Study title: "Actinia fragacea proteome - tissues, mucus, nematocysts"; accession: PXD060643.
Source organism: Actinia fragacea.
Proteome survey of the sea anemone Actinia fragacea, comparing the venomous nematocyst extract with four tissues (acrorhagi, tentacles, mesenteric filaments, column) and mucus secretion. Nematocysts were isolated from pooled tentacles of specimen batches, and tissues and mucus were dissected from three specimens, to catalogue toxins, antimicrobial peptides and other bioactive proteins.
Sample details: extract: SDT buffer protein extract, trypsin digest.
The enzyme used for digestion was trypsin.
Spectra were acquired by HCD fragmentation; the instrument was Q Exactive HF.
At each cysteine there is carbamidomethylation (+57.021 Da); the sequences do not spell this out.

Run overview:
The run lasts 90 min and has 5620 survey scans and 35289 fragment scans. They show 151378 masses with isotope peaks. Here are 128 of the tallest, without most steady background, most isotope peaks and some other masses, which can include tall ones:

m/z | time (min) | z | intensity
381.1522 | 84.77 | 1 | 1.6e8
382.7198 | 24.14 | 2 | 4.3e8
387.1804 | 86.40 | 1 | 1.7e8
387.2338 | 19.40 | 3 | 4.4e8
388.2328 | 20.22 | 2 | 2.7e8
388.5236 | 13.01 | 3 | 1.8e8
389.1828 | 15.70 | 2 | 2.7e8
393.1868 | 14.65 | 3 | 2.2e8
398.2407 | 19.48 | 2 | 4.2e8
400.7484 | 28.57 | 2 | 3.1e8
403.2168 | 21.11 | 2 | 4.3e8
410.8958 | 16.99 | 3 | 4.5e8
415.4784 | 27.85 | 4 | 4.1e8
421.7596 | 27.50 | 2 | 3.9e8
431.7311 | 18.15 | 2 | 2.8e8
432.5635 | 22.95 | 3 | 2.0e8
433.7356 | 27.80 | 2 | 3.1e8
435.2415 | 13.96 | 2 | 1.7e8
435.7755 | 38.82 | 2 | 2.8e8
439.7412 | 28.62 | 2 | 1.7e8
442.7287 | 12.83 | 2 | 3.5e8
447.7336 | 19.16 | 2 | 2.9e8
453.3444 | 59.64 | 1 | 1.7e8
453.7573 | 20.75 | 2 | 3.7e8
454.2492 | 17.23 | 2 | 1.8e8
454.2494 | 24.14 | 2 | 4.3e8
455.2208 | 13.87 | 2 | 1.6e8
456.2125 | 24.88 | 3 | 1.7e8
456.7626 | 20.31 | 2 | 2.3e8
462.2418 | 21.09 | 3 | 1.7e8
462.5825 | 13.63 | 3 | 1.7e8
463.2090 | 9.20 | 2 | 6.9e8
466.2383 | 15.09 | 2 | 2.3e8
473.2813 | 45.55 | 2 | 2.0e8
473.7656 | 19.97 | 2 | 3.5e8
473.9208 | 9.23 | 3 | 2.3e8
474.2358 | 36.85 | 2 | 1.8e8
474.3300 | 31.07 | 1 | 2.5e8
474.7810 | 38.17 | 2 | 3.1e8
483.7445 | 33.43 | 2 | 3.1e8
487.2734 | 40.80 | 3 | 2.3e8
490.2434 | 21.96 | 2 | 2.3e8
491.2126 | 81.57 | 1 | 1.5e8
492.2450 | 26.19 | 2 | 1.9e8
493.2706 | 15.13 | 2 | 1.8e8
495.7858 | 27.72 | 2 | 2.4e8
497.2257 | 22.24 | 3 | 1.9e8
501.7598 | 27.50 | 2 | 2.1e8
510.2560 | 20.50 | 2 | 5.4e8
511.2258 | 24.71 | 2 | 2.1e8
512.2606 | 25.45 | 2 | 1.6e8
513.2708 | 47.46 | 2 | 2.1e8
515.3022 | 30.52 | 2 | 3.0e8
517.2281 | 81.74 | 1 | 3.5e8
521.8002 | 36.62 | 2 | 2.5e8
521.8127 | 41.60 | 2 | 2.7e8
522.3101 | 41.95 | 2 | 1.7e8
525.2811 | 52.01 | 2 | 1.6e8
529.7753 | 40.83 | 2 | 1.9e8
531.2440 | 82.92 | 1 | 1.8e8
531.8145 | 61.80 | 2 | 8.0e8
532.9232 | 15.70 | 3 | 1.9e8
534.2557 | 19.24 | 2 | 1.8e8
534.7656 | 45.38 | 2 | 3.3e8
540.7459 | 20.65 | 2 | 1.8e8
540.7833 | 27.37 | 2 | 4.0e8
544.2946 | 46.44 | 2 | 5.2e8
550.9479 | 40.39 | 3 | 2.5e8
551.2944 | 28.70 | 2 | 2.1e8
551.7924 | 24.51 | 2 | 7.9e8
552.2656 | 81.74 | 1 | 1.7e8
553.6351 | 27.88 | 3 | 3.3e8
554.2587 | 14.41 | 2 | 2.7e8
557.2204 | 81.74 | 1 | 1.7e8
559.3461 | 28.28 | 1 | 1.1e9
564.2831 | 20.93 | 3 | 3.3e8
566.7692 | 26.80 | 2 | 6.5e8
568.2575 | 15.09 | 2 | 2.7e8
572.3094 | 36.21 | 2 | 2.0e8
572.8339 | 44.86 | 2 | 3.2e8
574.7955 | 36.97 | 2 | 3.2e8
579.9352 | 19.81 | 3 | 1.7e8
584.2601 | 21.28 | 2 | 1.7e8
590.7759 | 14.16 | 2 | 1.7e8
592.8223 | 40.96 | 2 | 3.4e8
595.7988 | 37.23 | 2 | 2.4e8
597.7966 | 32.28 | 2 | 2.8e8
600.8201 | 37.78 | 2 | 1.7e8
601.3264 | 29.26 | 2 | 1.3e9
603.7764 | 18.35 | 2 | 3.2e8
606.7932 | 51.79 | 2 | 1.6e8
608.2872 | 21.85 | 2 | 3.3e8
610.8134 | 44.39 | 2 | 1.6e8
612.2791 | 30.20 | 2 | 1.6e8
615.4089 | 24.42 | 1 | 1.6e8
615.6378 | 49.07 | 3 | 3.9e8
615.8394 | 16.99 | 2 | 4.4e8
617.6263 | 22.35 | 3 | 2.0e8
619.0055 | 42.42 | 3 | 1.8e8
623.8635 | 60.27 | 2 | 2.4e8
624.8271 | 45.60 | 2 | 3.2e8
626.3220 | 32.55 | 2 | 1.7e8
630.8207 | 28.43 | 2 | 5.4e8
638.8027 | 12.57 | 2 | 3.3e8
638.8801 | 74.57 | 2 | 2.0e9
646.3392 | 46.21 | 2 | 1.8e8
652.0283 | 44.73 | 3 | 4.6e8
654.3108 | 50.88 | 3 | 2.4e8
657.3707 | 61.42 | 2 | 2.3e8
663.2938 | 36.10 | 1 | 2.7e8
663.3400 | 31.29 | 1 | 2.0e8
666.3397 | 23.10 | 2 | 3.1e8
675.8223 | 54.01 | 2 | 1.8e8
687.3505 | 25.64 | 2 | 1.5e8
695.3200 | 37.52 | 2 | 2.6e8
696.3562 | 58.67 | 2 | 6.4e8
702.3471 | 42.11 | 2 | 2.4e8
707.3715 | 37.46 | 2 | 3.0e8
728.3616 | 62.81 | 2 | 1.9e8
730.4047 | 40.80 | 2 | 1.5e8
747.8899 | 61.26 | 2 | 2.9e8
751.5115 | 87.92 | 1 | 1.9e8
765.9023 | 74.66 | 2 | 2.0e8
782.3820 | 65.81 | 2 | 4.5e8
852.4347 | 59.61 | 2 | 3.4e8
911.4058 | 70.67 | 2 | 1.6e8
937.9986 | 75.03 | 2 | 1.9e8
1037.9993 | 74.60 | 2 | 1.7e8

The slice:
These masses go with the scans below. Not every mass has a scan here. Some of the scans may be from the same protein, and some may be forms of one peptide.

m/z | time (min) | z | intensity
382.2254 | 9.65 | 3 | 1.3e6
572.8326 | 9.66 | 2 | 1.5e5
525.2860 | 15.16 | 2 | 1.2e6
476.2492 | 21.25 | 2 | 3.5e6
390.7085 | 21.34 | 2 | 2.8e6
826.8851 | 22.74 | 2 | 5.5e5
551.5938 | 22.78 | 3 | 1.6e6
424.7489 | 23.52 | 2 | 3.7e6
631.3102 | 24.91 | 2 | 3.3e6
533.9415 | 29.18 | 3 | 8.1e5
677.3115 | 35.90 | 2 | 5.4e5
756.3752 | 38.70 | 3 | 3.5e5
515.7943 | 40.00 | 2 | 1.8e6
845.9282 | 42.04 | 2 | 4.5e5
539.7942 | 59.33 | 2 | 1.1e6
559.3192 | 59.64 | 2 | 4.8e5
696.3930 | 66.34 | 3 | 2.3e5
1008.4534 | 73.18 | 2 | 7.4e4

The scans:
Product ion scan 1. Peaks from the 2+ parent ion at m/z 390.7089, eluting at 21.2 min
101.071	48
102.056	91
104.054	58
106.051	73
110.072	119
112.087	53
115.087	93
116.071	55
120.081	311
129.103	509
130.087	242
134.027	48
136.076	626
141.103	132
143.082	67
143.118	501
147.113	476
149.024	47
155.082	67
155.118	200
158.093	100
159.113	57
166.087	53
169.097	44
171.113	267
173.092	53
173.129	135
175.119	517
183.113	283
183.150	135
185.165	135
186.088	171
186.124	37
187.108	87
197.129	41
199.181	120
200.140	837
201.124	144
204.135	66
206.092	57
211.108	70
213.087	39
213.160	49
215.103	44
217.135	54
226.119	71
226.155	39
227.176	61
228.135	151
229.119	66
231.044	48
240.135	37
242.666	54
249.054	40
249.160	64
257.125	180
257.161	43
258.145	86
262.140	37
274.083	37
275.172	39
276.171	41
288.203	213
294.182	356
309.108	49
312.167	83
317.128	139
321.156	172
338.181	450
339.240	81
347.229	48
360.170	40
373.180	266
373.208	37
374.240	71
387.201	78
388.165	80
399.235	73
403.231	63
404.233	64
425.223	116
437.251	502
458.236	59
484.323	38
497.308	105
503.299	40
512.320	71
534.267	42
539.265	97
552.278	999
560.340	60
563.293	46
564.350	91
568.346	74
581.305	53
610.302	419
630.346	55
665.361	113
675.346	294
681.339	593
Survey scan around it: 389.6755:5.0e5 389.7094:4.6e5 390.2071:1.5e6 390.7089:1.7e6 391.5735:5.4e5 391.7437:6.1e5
Interpreted peaks: 104.054 -> imm. M, 120.081 -> imm. F, 129.103 -> y1-H2O, 130.087 -> y1-NH3, 143.118 -> a2, 147.113 -> y1, 171.113 -> b2, 257.125 -> int(AAN), 276.171 -> y2-H2O, 294.182 -> y2, 317.128 -> int(ANM), 338.181 -> b4-H2O, 388.165 -> int(AANM), 425.223 -> y3, 539.265 -> y4, 610.302 -> y5, 681.339 -> y6
Possible peptides:
1) VAANMFK (confident, 99%)

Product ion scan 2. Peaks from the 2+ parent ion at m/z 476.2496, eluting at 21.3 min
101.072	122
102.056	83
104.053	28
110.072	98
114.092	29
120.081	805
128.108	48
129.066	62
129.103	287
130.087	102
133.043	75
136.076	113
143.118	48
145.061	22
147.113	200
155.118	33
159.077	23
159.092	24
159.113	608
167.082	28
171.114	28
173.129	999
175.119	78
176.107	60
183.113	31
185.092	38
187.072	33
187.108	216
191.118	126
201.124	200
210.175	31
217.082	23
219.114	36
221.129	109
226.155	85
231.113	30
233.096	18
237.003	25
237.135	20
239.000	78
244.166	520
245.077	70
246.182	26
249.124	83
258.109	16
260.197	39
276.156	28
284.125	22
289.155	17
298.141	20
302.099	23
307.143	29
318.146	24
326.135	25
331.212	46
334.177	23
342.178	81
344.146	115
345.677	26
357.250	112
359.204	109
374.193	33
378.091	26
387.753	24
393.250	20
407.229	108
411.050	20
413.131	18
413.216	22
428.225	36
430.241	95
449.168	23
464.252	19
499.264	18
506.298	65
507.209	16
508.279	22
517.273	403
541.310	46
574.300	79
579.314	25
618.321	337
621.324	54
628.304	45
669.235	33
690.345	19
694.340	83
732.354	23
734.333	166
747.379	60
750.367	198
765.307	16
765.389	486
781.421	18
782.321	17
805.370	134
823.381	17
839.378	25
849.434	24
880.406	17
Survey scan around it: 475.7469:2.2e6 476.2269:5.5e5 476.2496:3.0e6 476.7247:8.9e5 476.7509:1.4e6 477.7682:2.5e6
Interpreted peaks: 120.081 -> imm. F, 159.113 -> a2, 175.119 -> y1, 187.108 -> b2, 334.177 -> b3, 342.178 -> y3-NH3, 359.204 -> y3, 374.193 -> y7-H2O 2+, 413.216 -> y4-NH3, 430.241 -> y4, 499.264 -> y5-H2O, 517.273 -> y5, 618.321 -> y6, 690.345 -> b7, 747.379 -> y7-H2O, 765.389 -> y7
Possible peptides:
1) SVFTSAPSR (confident, 99%)

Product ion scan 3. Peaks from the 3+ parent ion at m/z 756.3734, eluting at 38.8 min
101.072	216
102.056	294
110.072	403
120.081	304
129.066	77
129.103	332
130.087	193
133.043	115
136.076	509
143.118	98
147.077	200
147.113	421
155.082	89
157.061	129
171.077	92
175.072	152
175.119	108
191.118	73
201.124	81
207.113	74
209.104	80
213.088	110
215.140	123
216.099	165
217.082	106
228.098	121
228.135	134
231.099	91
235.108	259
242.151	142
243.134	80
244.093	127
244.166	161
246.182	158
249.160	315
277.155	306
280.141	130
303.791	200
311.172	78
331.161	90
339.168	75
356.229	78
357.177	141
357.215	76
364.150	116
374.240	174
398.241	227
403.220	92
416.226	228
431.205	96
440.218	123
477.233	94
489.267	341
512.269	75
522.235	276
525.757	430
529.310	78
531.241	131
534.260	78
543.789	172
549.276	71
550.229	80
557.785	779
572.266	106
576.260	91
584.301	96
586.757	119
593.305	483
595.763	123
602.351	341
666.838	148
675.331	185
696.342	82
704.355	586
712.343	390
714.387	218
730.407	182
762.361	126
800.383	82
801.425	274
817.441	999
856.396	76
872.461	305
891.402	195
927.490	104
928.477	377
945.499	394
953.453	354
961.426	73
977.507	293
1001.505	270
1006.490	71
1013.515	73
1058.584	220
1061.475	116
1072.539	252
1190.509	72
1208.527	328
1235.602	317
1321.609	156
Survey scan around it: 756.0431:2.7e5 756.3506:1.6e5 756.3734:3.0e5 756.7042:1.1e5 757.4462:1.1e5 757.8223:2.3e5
Interpreted peaks: 101.072 -> imm. Q, 102.056 -> imm. E, 129.103 -> y1-H2O, 130.087 -> y1-NH3, 147.077 -> a2, 147.113 -> y1, 157.061 -> b2-H2O, 175.072 -> b2, 228.098 -> b3-H2O, 246.182 -> y2, 331.161 -> int(SDK), 356.229 -> y3-H2O, 357.177 -> int(QLD), 357.215 -> y3-NH3, 374.240 -> y3, 489.267 -> y4, 531.241 -> b11-H2O 2+, 576.260 -> b6, 595.763 -> b12-H2O 2+, 602.351 -> y5, 675.331 -> b7, 730.407 -> y6, 762.361 -> b8, 817.441 -> y7, 891.402 -> b9, 927.490 -> y8-H2O, 928.477 -> y8-NH3, 945.499 -> y8, 1058.584 -> y9, 1061.475 -> b11-H2O, 1190.509 -> b12-H2O, 1208.527 -> b12, 1321.609 -> b13
Possible peptides:
1) SSASDKVSESTELQSQLDQVK as its M+1 isotope (confident, 99%)

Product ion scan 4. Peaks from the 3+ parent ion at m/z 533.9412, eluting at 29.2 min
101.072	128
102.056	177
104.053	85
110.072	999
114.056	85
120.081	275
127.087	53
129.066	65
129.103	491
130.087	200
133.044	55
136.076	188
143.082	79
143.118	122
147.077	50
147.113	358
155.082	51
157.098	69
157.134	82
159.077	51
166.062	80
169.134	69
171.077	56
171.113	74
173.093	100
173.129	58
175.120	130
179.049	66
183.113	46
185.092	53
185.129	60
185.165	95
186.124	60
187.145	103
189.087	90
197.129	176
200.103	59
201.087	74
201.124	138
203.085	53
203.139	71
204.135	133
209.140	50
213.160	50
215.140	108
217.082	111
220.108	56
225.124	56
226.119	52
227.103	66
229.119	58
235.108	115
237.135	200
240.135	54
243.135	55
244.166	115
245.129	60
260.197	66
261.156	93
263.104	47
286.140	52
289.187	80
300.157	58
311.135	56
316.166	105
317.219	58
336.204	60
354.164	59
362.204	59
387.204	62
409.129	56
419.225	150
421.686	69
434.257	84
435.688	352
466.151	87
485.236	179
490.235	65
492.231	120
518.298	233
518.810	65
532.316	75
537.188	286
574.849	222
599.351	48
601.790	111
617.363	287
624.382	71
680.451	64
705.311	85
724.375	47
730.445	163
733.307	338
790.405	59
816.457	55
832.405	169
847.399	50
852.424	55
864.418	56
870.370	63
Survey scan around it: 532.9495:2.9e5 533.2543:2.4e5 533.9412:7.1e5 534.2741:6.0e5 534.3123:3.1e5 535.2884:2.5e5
Interpreted peaks: 110.072 -> imm. H, 129.103 -> y1-H2O, 130.087 -> y1-NH3, 133.044 -> a1, 147.113 -> y1, 173.093 -> y4-NH3 2+, 186.124 -> y2-H2O, 204.135 -> y2, 226.119 -> int(GAP), 261.156 -> y3, 362.204 -> y4, 409.129 -> b3, 419.225 -> y5, 434.257 -> y9 2+, 435.688 -> b8 2+, 466.151 -> b4, 492.231 -> b9 2+, 518.298 -> y6, 532.316 -> y11 2+, 537.188 -> b5, 599.351 -> y7-H2O, 617.363 -> y7, 705.311 -> a7, 730.445 -> y8, 733.307 -> b7, 870.370 -> b8
Possible peptides:
1) CQ[Ammonia-loss]HGAPVHIVVGTGGK (likely, 75%)

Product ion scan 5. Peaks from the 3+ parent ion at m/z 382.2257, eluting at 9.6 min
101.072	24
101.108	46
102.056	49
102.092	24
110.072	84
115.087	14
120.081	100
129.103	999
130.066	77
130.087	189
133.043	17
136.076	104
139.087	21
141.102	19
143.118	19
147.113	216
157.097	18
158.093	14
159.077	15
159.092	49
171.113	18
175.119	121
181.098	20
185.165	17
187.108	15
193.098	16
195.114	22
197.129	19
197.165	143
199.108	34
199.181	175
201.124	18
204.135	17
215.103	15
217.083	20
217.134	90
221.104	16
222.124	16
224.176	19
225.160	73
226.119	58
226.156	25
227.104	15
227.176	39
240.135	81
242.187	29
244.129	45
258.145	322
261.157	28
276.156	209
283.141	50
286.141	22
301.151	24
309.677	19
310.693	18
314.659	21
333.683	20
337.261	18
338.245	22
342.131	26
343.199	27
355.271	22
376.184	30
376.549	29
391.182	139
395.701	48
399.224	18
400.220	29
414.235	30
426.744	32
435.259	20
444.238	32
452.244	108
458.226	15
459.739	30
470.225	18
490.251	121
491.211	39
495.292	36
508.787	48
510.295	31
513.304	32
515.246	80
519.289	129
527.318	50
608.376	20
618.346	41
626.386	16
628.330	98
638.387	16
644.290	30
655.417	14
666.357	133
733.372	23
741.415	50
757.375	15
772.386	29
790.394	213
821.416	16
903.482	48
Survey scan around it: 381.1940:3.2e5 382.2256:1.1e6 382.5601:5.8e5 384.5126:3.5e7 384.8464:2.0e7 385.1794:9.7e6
Interpreted peaks: 101.108 -> a1, 102.056 -> imm. E, 129.103 -> y1-H2O, 130.087 -> y1-NH3, 147.113 -> y1, 224.176 -> b2-H2O, 225.160 -> b2-NH3, 242.187 -> b2, 258.145 -> y2-H2O, 276.156 -> y2, 286.141 -> int(LGD), 301.151 -> int(GDK), 309.677 -> y5 2+, 337.261 -> b3-H2O, 338.245 -> b3-NH3, 343.199 -> int(DKV), 355.271 -> b3, 376.549 -> precursor-NH3 3+, 391.182 -> y3, 395.701 -> y7 2+, 399.224 -> int(LLGD), 400.220 -> int(GDKV), 414.235 -> int(LGDK), 426.744 -> b8-NH3 2+, 435.259 -> b8 2+, 452.244 -> y8 2+, 458.226 -> int(DKVD), 490.251 -> y4, 508.787 -> y9 2+, 510.295 -> b5-NH3, 527.318 -> b5, 618.346 -> y5, 638.387 -> b6-NH3, 655.417 -> b6, 733.372 -> y6, 772.386 -> y7-H2O, 790.394 -> y7, 903.482 -> y8
Possible peptides:
1) KLLGDKVDEK (confident, 99%)

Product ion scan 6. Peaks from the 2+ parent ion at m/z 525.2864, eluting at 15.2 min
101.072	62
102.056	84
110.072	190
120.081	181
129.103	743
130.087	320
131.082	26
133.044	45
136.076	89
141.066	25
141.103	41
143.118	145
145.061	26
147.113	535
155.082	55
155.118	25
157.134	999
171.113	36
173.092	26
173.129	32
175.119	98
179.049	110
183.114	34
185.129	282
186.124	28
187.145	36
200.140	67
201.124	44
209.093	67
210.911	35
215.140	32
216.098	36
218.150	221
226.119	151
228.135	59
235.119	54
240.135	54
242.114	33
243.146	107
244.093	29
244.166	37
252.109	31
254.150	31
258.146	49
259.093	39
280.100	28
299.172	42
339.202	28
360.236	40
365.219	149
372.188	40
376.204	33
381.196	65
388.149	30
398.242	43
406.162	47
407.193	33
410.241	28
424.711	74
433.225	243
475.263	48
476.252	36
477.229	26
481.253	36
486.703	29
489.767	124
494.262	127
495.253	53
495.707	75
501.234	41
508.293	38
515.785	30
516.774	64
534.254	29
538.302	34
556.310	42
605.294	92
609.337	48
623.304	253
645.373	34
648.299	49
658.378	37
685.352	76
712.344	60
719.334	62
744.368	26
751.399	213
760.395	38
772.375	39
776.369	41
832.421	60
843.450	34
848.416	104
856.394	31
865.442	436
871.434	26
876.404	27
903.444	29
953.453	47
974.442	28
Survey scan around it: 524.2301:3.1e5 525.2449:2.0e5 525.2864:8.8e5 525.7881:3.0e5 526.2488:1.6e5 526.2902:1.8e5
Interpreted peaks: 101.072 -> a1, 102.056 -> imm. E, 120.081 -> imm. F, 129.103 -> y1-H2O, 130.087 -> y1-NH3, 147.113 -> y1, 200.140 -> a2, 201.124 -> y2-NH3, 218.150 -> y2, 228.135 -> b2, 365.219 -> y3, 476.252 -> y4-H2O, 494.262 -> y4, 516.774 -> precursor-NH3 2+, 538.302 -> b5-H2O, 556.310 -> b5, 685.352 -> b6, 832.421 -> b7
Possible peptides:
1) QVNLTEFAK (confident, 98%)

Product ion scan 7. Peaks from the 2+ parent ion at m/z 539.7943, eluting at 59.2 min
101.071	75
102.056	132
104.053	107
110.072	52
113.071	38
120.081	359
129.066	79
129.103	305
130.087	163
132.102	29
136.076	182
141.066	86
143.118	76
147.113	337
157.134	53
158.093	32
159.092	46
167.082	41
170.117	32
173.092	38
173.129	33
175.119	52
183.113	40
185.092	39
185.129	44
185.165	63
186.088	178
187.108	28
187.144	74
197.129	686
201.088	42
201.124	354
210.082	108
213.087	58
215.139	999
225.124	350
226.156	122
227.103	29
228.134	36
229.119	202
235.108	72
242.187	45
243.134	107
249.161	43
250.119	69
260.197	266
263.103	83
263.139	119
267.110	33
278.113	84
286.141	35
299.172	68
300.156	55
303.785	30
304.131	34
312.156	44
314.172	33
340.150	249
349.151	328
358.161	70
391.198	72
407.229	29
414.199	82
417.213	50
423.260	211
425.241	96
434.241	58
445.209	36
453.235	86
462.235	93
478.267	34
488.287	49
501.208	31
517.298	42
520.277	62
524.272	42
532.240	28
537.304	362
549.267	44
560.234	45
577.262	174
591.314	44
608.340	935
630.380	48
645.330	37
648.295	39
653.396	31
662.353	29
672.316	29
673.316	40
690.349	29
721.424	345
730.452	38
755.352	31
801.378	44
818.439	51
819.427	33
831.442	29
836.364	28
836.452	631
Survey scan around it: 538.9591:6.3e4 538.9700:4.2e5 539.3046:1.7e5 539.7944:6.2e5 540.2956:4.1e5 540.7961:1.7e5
Interpreted peaks: 102.056 -> a1, 129.103 -> y1-H2O, 130.087 -> y1-NH3, 136.076 -> imm. Y, 147.113 -> y1, 157.134 -> int(LA-CO), 158.093 -> int(AN-CO), 185.129 -> int(LA), 186.088 -> int(AN), 201.124 -> int(LD-CO), 215.139 -> a2, 225.124 -> b2-H2O, 229.119 -> int(LD), 242.187 -> y2-H2O, 243.134 -> b2, 250.119 -> int(NY-CO), 260.197 -> y2, 278.113 -> int(NY), 299.172 -> int(LAN), 300.156 -> int(DLA), 340.150 -> b3-H2O, 349.151 -> int(ANY), 358.161 -> b3, 391.198 -> int(NYL), 414.199 -> int(DLAN), 423.260 -> y3, 453.235 -> b4-H2O, 462.235 -> int(LANY), 520.277 -> y4-NH3, 524.272 -> b5-H2O, 537.304 -> y4, 591.314 -> y5-NH3, 608.340 -> y5, 721.424 -> y6, 801.378 -> b7-H2O, 818.439 -> y7-H2O, 819.427 -> y7-NH3, 836.452 -> y7
Possible peptides:
1) ELDLANYLK (confident, 99%)

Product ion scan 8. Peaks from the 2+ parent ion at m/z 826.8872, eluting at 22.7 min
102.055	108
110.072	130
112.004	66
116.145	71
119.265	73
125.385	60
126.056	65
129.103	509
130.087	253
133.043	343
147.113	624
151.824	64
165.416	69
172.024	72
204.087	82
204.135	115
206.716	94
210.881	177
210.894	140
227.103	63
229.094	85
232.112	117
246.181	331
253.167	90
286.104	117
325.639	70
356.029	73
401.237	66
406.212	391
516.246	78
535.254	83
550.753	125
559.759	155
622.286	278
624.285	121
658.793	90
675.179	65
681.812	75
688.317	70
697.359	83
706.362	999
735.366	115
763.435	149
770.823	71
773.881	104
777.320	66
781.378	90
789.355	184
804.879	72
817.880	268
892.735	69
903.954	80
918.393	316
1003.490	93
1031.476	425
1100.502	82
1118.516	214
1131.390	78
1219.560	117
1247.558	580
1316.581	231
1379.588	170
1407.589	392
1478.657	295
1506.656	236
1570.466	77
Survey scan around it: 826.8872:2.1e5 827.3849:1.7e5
Interpreted peaks: 102.055 -> imm. E, 129.103 -> y1-H2O, 130.087 -> y1-NH3, 133.043 -> imm. C(cam), 147.113 -> y1, 246.181 -> y2, 253.167 -> b2-NH3, 406.212 -> y3, 516.246 -> b8 2+, 535.254 -> y4, 550.753 -> b9-H2O 2+, 559.759 -> b9 2+, 622.286 -> y5, 624.285 -> b10 2+, 735.366 -> y6, 789.355 -> b6, 817.880 -> precursor-H2O 2+, 918.393 -> b7, 1003.490 -> a8, 1031.476 -> b8, 1100.502 -> b9-H2O, 1118.516 -> b9, 1219.560 -> a10, 1247.558 -> b10, 1379.588 -> a11, 1407.589 -> b11, 1478.657 -> a12, 1506.656 -> b12
Possible peptides:
1) IRETCEELSECVK (confident, 99%)

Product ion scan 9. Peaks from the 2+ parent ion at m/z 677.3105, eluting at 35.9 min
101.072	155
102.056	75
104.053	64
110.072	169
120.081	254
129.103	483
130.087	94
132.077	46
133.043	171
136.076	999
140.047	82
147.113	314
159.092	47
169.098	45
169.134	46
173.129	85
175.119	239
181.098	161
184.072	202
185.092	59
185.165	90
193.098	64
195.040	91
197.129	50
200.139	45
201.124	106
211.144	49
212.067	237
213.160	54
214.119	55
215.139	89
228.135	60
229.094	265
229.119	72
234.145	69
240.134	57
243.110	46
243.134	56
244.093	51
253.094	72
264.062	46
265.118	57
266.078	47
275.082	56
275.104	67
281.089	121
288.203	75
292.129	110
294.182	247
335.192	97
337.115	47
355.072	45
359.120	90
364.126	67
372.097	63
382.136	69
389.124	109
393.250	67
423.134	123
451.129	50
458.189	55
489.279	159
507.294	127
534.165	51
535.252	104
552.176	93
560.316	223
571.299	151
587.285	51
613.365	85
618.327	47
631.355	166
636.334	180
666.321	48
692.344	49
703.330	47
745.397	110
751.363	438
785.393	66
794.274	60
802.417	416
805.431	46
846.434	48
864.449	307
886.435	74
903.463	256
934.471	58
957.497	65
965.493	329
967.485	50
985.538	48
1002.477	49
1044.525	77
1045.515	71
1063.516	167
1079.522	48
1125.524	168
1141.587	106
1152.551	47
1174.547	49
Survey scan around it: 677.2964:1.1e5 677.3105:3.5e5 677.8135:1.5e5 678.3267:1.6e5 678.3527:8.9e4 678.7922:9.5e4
Interpreted peaks: 102.056 -> imm. E, 120.081 -> imm. F, 129.103 -> y1-H2O, 130.087 -> y1-NH3, 133.043 -> imm. C(cam), 147.113 -> y1, 212.067 -> b2-NH3, 229.094 -> b2, 294.182 -> y2, 359.120 -> int(DEN), 372.097 -> b3-NH3, 389.124 -> b3, 393.250 -> y3, 458.189 -> int(DENV), 489.279 -> y4-H2O, 507.294 -> y4, 618.327 -> y5-H2O, 636.334 -> y5, 751.363 -> y6, 846.434 -> y7-H2O, 864.449 -> y7, 965.493 -> y8, 1125.524 -> y9
Possible peptides:
1) NNCTIDENVFK (confident, 99%)
Probable second peptide in the scan: YQEELEDITSK, charge 2, m/z 677.83; its peaks: 234.145 -> y2, 292.129 -> b2, 335.192 -> y3, 692.344 -> y6, 805.431 -> y7, 934.471 -> y8, 1063.516 -> y9

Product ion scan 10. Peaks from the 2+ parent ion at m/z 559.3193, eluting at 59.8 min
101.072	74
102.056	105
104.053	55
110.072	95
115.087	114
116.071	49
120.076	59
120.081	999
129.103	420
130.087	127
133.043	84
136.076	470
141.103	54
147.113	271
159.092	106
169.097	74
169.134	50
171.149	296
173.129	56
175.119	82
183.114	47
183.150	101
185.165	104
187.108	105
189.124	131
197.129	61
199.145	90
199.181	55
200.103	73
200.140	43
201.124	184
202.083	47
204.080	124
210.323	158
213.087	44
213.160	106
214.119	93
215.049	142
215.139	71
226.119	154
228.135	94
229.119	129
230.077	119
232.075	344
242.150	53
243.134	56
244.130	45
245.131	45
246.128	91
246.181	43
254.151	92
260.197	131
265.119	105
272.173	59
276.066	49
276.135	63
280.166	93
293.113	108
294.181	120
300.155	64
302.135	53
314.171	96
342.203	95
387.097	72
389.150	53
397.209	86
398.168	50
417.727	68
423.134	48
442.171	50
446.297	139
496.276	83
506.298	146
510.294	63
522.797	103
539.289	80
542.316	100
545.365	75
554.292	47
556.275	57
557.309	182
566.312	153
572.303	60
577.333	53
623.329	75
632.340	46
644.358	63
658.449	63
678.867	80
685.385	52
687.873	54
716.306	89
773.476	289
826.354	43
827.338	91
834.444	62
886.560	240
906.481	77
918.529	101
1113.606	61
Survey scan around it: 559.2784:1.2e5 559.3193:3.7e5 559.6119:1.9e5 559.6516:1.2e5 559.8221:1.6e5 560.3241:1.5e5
Interpreted peaks: 129.103 -> y1-H2O, 130.087 -> y1-NH3, 133.043 -> imm. C(cam), 147.113 -> y1, 204.080 -> a2, 232.075 -> b2, 260.197 -> y2, 442.171 -> b4-H2O, 446.297 -> y4, 545.365 -> y5, 658.449 -> y6, 773.476 -> y7, 886.560 -> y8
Possible peptides:
1) ACLDLVSVLK (confident, 99%)

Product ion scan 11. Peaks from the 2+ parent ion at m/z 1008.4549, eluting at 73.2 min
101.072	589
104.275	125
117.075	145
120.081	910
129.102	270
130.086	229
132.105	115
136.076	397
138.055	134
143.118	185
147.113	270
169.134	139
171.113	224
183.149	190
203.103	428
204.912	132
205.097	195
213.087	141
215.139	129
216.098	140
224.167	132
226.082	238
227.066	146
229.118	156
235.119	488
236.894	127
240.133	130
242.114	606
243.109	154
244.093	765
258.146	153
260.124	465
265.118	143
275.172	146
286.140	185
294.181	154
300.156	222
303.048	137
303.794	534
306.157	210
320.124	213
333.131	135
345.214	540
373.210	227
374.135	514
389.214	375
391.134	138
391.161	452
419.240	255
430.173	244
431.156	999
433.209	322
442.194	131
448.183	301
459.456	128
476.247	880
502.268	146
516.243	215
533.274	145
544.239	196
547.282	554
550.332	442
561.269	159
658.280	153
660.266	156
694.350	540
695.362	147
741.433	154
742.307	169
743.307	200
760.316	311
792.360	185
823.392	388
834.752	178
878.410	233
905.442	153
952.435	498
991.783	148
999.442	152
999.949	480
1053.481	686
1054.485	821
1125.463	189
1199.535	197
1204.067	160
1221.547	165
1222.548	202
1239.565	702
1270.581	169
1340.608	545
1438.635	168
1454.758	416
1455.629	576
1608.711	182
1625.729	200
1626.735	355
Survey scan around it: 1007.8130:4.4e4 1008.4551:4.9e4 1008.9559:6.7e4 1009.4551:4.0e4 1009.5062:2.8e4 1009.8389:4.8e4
Interpreted peaks: 101.072 -> a1, 120.081 -> imm. F, 129.102 -> y1-H2O, 130.086 -> y1-NH3, 143.118 -> int(GL-CO), 147.113 -> y1, 171.113 -> int(GL), 205.097 -> int(FG), 216.098 -> a2, 226.082 -> b2-H2O, 227.066 -> b2-NH3, 229.118 -> int(LD), 243.109 -> int(NQ), 244.093 -> b2, 258.146 -> y2-NH3, 275.172 -> y2, 286.140 -> int(GLD), 320.124 -> int(DFG), 374.135 -> b3-NH3, 389.214 -> y3, 391.161 -> b3, 430.173 -> b4-H2O, 431.156 -> b4-NH3, 433.209 -> int(DFGL), 448.183 -> b4, 476.247 -> y4, 516.243 -> int(LDTW), 533.274 -> a5, 544.239 -> b5-NH3, 547.282 -> y5, 561.269 -> b5, 658.280 -> b6-H2O, 694.350 -> y6, 760.316 -> b7-NH3, 823.392 -> y7, 952.435 -> y8, 999.442 -> precursor-H2O 2+, 999.949 -> precursor-NH3 2+, 1053.481 -> y9, 1054.485 -> y9 13C, 1221.547 -> y10-H2O, 1222.548 -> y10-NH3, 1239.565 -> y10, 1340.608 -> y11, 1455.629 -> y12, 1608.711 -> y14-NH3, 1625.729 -> y14, 1626.735 -> y14 13C
Possible peptides:
1) QDFGLDTWTEEFASNQK (confident, 99%)

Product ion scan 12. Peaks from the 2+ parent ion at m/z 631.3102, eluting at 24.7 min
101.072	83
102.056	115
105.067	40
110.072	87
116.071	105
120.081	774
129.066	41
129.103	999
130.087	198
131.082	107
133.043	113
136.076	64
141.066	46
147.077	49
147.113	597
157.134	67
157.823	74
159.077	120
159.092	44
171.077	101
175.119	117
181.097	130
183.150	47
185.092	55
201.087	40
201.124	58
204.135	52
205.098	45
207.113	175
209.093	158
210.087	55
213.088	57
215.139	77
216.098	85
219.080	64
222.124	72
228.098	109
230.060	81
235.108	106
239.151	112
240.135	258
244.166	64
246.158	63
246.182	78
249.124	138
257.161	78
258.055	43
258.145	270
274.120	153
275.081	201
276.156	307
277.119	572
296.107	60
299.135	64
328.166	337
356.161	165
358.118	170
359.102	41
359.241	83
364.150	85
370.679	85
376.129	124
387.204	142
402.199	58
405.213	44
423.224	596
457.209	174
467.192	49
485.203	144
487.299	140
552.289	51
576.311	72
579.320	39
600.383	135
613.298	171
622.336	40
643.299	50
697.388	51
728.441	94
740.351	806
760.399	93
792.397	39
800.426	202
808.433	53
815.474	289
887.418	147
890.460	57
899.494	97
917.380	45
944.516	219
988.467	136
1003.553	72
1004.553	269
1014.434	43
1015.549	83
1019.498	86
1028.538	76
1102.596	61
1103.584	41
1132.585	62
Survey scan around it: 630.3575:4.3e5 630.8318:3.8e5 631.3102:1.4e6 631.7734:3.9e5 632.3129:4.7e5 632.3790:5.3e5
Interpreted peaks: none made
Possible peptides: no confident match

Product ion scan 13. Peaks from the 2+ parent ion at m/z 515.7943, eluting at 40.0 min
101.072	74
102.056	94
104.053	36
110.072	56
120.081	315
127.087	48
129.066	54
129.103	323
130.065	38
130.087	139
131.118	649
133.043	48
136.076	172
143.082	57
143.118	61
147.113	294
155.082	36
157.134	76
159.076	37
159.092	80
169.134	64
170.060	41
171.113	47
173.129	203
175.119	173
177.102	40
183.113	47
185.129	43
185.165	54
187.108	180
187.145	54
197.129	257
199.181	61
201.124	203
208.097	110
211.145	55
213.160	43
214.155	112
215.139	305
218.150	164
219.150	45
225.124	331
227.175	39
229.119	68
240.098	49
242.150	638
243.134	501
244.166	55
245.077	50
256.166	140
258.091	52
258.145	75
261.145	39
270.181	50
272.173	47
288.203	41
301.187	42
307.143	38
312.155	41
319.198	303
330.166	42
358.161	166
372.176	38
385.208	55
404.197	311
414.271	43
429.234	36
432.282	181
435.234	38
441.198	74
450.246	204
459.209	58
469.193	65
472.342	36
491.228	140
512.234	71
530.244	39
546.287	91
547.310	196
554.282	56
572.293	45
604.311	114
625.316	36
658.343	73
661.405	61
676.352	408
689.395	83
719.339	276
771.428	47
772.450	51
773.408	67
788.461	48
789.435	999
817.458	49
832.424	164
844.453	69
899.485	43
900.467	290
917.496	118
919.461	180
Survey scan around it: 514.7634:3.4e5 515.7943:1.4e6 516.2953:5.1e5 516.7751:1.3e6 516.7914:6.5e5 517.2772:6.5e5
Interpreted peaks: 101.072 -> imm. Q, 102.056 -> imm. E, 129.103 -> y1-H2O, 130.087 -> y1-NH3, 147.113 -> y1, 201.124 -> y2-NH3, 214.155 -> a2, 218.150 -> y2, 225.124 -> b2-NH3, 242.150 -> b2, 301.187 -> y3-H2O, 319.198 -> y3, 330.166 -> y6-NH3 2+, 358.161 -> int(IED), 414.271 -> y4-H2O, 432.282 -> y4, 450.246 -> y8-H2O 2+, 459.209 -> int(EDLT), 547.310 -> y5, 658.343 -> y6-H2O, 676.352 -> y6, 771.428 -> y7-H2O, 789.435 -> y7, 899.485 -> y8-H2O, 900.467 -> y8-NH3, 917.496 -> y8
Possible peptides:
1) LQIEDLTAK (confident, 99%)

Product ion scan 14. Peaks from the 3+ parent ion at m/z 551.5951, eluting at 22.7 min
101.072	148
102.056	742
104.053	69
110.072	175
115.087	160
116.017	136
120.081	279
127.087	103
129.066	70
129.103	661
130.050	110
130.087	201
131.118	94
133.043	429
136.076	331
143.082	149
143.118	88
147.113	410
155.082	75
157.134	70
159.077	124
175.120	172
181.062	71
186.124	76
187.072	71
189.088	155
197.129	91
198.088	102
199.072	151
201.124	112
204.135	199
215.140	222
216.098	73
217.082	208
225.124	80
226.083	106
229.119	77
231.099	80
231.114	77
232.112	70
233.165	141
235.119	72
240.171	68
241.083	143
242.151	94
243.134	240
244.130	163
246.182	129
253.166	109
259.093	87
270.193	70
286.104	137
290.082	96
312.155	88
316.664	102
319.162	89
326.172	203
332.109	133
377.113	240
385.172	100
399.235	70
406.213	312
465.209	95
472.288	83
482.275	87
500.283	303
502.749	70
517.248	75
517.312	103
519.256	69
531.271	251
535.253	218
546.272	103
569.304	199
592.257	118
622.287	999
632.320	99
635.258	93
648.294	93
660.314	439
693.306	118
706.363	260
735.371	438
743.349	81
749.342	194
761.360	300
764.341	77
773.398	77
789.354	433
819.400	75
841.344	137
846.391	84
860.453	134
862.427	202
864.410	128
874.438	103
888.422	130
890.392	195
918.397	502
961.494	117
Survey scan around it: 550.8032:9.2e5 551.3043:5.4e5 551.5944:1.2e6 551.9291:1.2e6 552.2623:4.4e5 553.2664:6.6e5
Same neutral mass as scan 8, in a different charge state and at about the same time. Recurring here: scan 8's b6, b7, y1, y2, y3, y4, y5 and y6.
Interpreted peaks: 102.056 -> imm. E, 127.087 -> b2-NH3 2+, 129.103 -> y1-H2O, 130.087 -> y1-NH3, 133.043 -> imm. C(cam), 147.113 -> y1, 246.182 -> y2, 253.166 -> b2-NH3, 270.193 -> b2, 377.113 -> int(SEC), 399.235 -> b3, 406.213 -> y3, 472.288 -> a4, 482.275 -> b4-H2O, 500.283 -> b4, 517.248 -> y4-H2O, 535.253 -> y4, 622.287 -> y5, 632.320 -> a5, 660.314 -> b5, 735.371 -> y6, 761.360 -> a6, 789.354 -> b6, 864.410 -> y7, 918.397 -> b7
Possible peptides:
1) IRETCEELSECVK (confident, 99%)

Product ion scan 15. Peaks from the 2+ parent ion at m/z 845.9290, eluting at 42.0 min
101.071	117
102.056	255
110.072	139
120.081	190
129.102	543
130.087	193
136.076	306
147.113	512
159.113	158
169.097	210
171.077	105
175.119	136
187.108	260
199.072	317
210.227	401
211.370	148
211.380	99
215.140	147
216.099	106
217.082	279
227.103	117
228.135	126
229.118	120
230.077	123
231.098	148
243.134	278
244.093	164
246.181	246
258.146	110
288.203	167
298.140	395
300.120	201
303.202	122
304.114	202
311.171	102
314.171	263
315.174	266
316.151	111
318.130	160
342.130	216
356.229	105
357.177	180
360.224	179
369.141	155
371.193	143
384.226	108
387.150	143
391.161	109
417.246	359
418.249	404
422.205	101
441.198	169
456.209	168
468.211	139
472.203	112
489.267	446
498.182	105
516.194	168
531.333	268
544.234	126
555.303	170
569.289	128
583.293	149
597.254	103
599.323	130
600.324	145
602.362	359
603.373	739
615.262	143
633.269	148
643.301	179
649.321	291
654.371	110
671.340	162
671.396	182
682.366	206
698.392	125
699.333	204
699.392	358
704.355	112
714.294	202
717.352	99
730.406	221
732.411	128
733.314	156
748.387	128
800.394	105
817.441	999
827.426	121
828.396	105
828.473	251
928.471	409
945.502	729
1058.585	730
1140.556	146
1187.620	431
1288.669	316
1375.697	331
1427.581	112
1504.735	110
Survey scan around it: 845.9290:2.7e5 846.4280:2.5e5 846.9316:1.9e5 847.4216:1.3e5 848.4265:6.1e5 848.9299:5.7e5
Interpreted peaks: 101.071 -> imm. Q, 102.056 -> imm. E, 129.102 -> y1-H2O, 130.087 -> y1-NH3, 147.113 -> y1, 159.113 -> a2, 169.097 -> b2-H2O, 187.108 -> b2, 246.181 -> y2, 298.140 -> b3-H2O, 300.120 -> int(EST-H2O), 304.114 -> int(SES), 316.151 -> b3, 318.130 -> int(EST), 356.229 -> y3-H2O, 357.177 -> int(QLD), 371.193 -> int(ELQ), 489.267 -> y4, 615.262 -> b6-H2O, 633.269 -> b6, 730.406 -> y6, 817.441 -> y7, 928.471 -> y8-NH3, 945.502 -> y8, 1058.585 -> y9, 1187.620 -> y10, 1288.669 -> y11, 1375.697 -> y12, 1504.735 -> y13
Possible peptides:
1) VSESTELQSQLDQVK (confident, 99%)

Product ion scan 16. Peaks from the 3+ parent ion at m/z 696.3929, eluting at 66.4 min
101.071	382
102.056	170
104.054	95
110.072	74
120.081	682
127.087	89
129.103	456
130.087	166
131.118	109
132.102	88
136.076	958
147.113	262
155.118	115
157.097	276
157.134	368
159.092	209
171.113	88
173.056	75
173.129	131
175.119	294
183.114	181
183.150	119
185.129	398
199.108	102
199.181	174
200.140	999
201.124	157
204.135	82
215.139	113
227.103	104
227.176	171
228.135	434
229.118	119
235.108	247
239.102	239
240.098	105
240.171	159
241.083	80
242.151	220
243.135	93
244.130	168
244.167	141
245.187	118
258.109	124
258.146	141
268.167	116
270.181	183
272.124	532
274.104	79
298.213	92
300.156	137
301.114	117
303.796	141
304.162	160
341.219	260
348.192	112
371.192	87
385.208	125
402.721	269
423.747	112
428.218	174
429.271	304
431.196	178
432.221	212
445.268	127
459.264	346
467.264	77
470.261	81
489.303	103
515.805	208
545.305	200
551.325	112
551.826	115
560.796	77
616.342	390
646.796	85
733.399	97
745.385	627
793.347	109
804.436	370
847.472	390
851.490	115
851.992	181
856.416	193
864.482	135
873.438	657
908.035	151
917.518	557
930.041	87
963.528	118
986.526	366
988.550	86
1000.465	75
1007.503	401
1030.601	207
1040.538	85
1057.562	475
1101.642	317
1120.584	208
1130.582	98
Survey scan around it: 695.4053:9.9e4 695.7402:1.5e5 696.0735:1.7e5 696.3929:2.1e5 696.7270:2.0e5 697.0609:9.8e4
Interpreted peaks: 101.071 -> imm. Q, 102.056 -> imm. E, 110.072 -> imm. H, 175.119 -> y1, 298.213 -> int(LLA), 304.162 -> y2, 371.192 -> int(LQE), 402.721 -> b8 2+, 428.218 -> y7-H2O 2+, 432.221 -> y3, 459.264 -> b9 2+, 515.805 -> b10 2+, 545.305 -> y4, 551.325 -> b11 2+, 551.826 -> b11 2+ 13C, 616.342 -> y5, 745.385 -> y6, 804.436 -> b8, 847.472 -> y15-NH3 2+, 856.416 -> y7-NH3, 873.438 -> y7, 917.518 -> b9, 986.526 -> y8, 1030.601 -> b10, 1040.538 -> y9-NH3, 1057.562 -> y9, 1101.642 -> b11
Possible peptides:
1) APAHVSLQLLALQEALQER (confident, 99%)

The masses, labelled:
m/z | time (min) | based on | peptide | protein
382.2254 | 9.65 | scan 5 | KLLGDKVDEK | Prominin-1-A-like isoform X1 (A0A6P8HTV5)
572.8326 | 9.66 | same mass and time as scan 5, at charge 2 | KLLGDKVDEK | Prominin-1-A-like isoform X1 (A0A6P8HTV5)
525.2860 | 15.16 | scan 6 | QVNLTEFAK | Prominin-1-A-like isoform X1 (A0A6P8HTV5)
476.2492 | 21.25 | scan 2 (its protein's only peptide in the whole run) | SVFTSAPSR | Uncharacterized protein LOC116302021 isoform X1 (A0A6P8IJU7) (rests on one peptide)
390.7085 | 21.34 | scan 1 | VAANMFK | Uncharacterized protein LOC116291200 (A0A6P8HNJ6)
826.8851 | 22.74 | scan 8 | IRETCEELSECVK | Cytochrome b-c1 complex subunit 6, mitochondrial-like (A0A6P8HS37)
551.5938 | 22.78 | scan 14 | IRETCEELSECVK | Cytochrome b-c1 complex subunit 6, mitochondrial-like (A0A6P8HS37)
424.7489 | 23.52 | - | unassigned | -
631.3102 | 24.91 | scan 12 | unassigned | -
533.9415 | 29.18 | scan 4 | CQ[Ammonia-loss]HGAPVHIVVGTGGK (uncertain) | Nucleotide pyrophosphatase/phosphodiesterase-like (A0A6P8I8D9), if the peptide is right
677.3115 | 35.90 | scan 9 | NNCTIDENVFK | Bifunctional purine biosynthesis protein ATIC (A0A6P8ITK9)
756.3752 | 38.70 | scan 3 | SSASDKVSESTELQSQLDQVK as its M+1 isotope | CAP-Gly domain-containing linker protein 1-like (A0A6P8I5A1)
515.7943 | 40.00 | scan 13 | LQIEDLTAK | CAP-Gly domain-containing linker protein 1-like (A0A6P8I5A1)
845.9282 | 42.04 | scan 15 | VSESTELQSQLDQVK | CAP-Gly domain-containing linker protein 1-like (A0A6P8I5A1)
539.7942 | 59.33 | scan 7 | ELDLANYLK | Nucleotide pyrophosphatase/phosphodiesterase-like (A0A6P8I8D9)
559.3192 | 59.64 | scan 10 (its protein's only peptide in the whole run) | ACLDLVSVLK | Endothelin-converting enzyme 1-like (A0A6P8HDF4) (rests on one peptide)
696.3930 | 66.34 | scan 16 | APAHVSLQLLALQEALQER | CAP-Gly domain-containing linker protein 1-like (A0A6P8I5A1)
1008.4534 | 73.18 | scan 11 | QDFGLDTWTEEFASNQK | Uncharacterized protein LOC116286317 (A0A6P8H7E4)

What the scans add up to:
- Scans 3, 13, 15 and 16: 4 peptides of CAP-Gly domain-containing linker protein 1-like (LOC116296118, A0A6P8I5A1, Actinia tenebrosa). These scans cover residues 396-414, 652-660 and 1144-1164 of its 1427 residues.
- Scans 5 and 6: 2 peptides of Prominin-1-A-like isoform X1 (LOC116292800, A0A6P8HTV5, Actinia tenebrosa). These scans cover residues 580-589 and 637-645 of its 878 residues.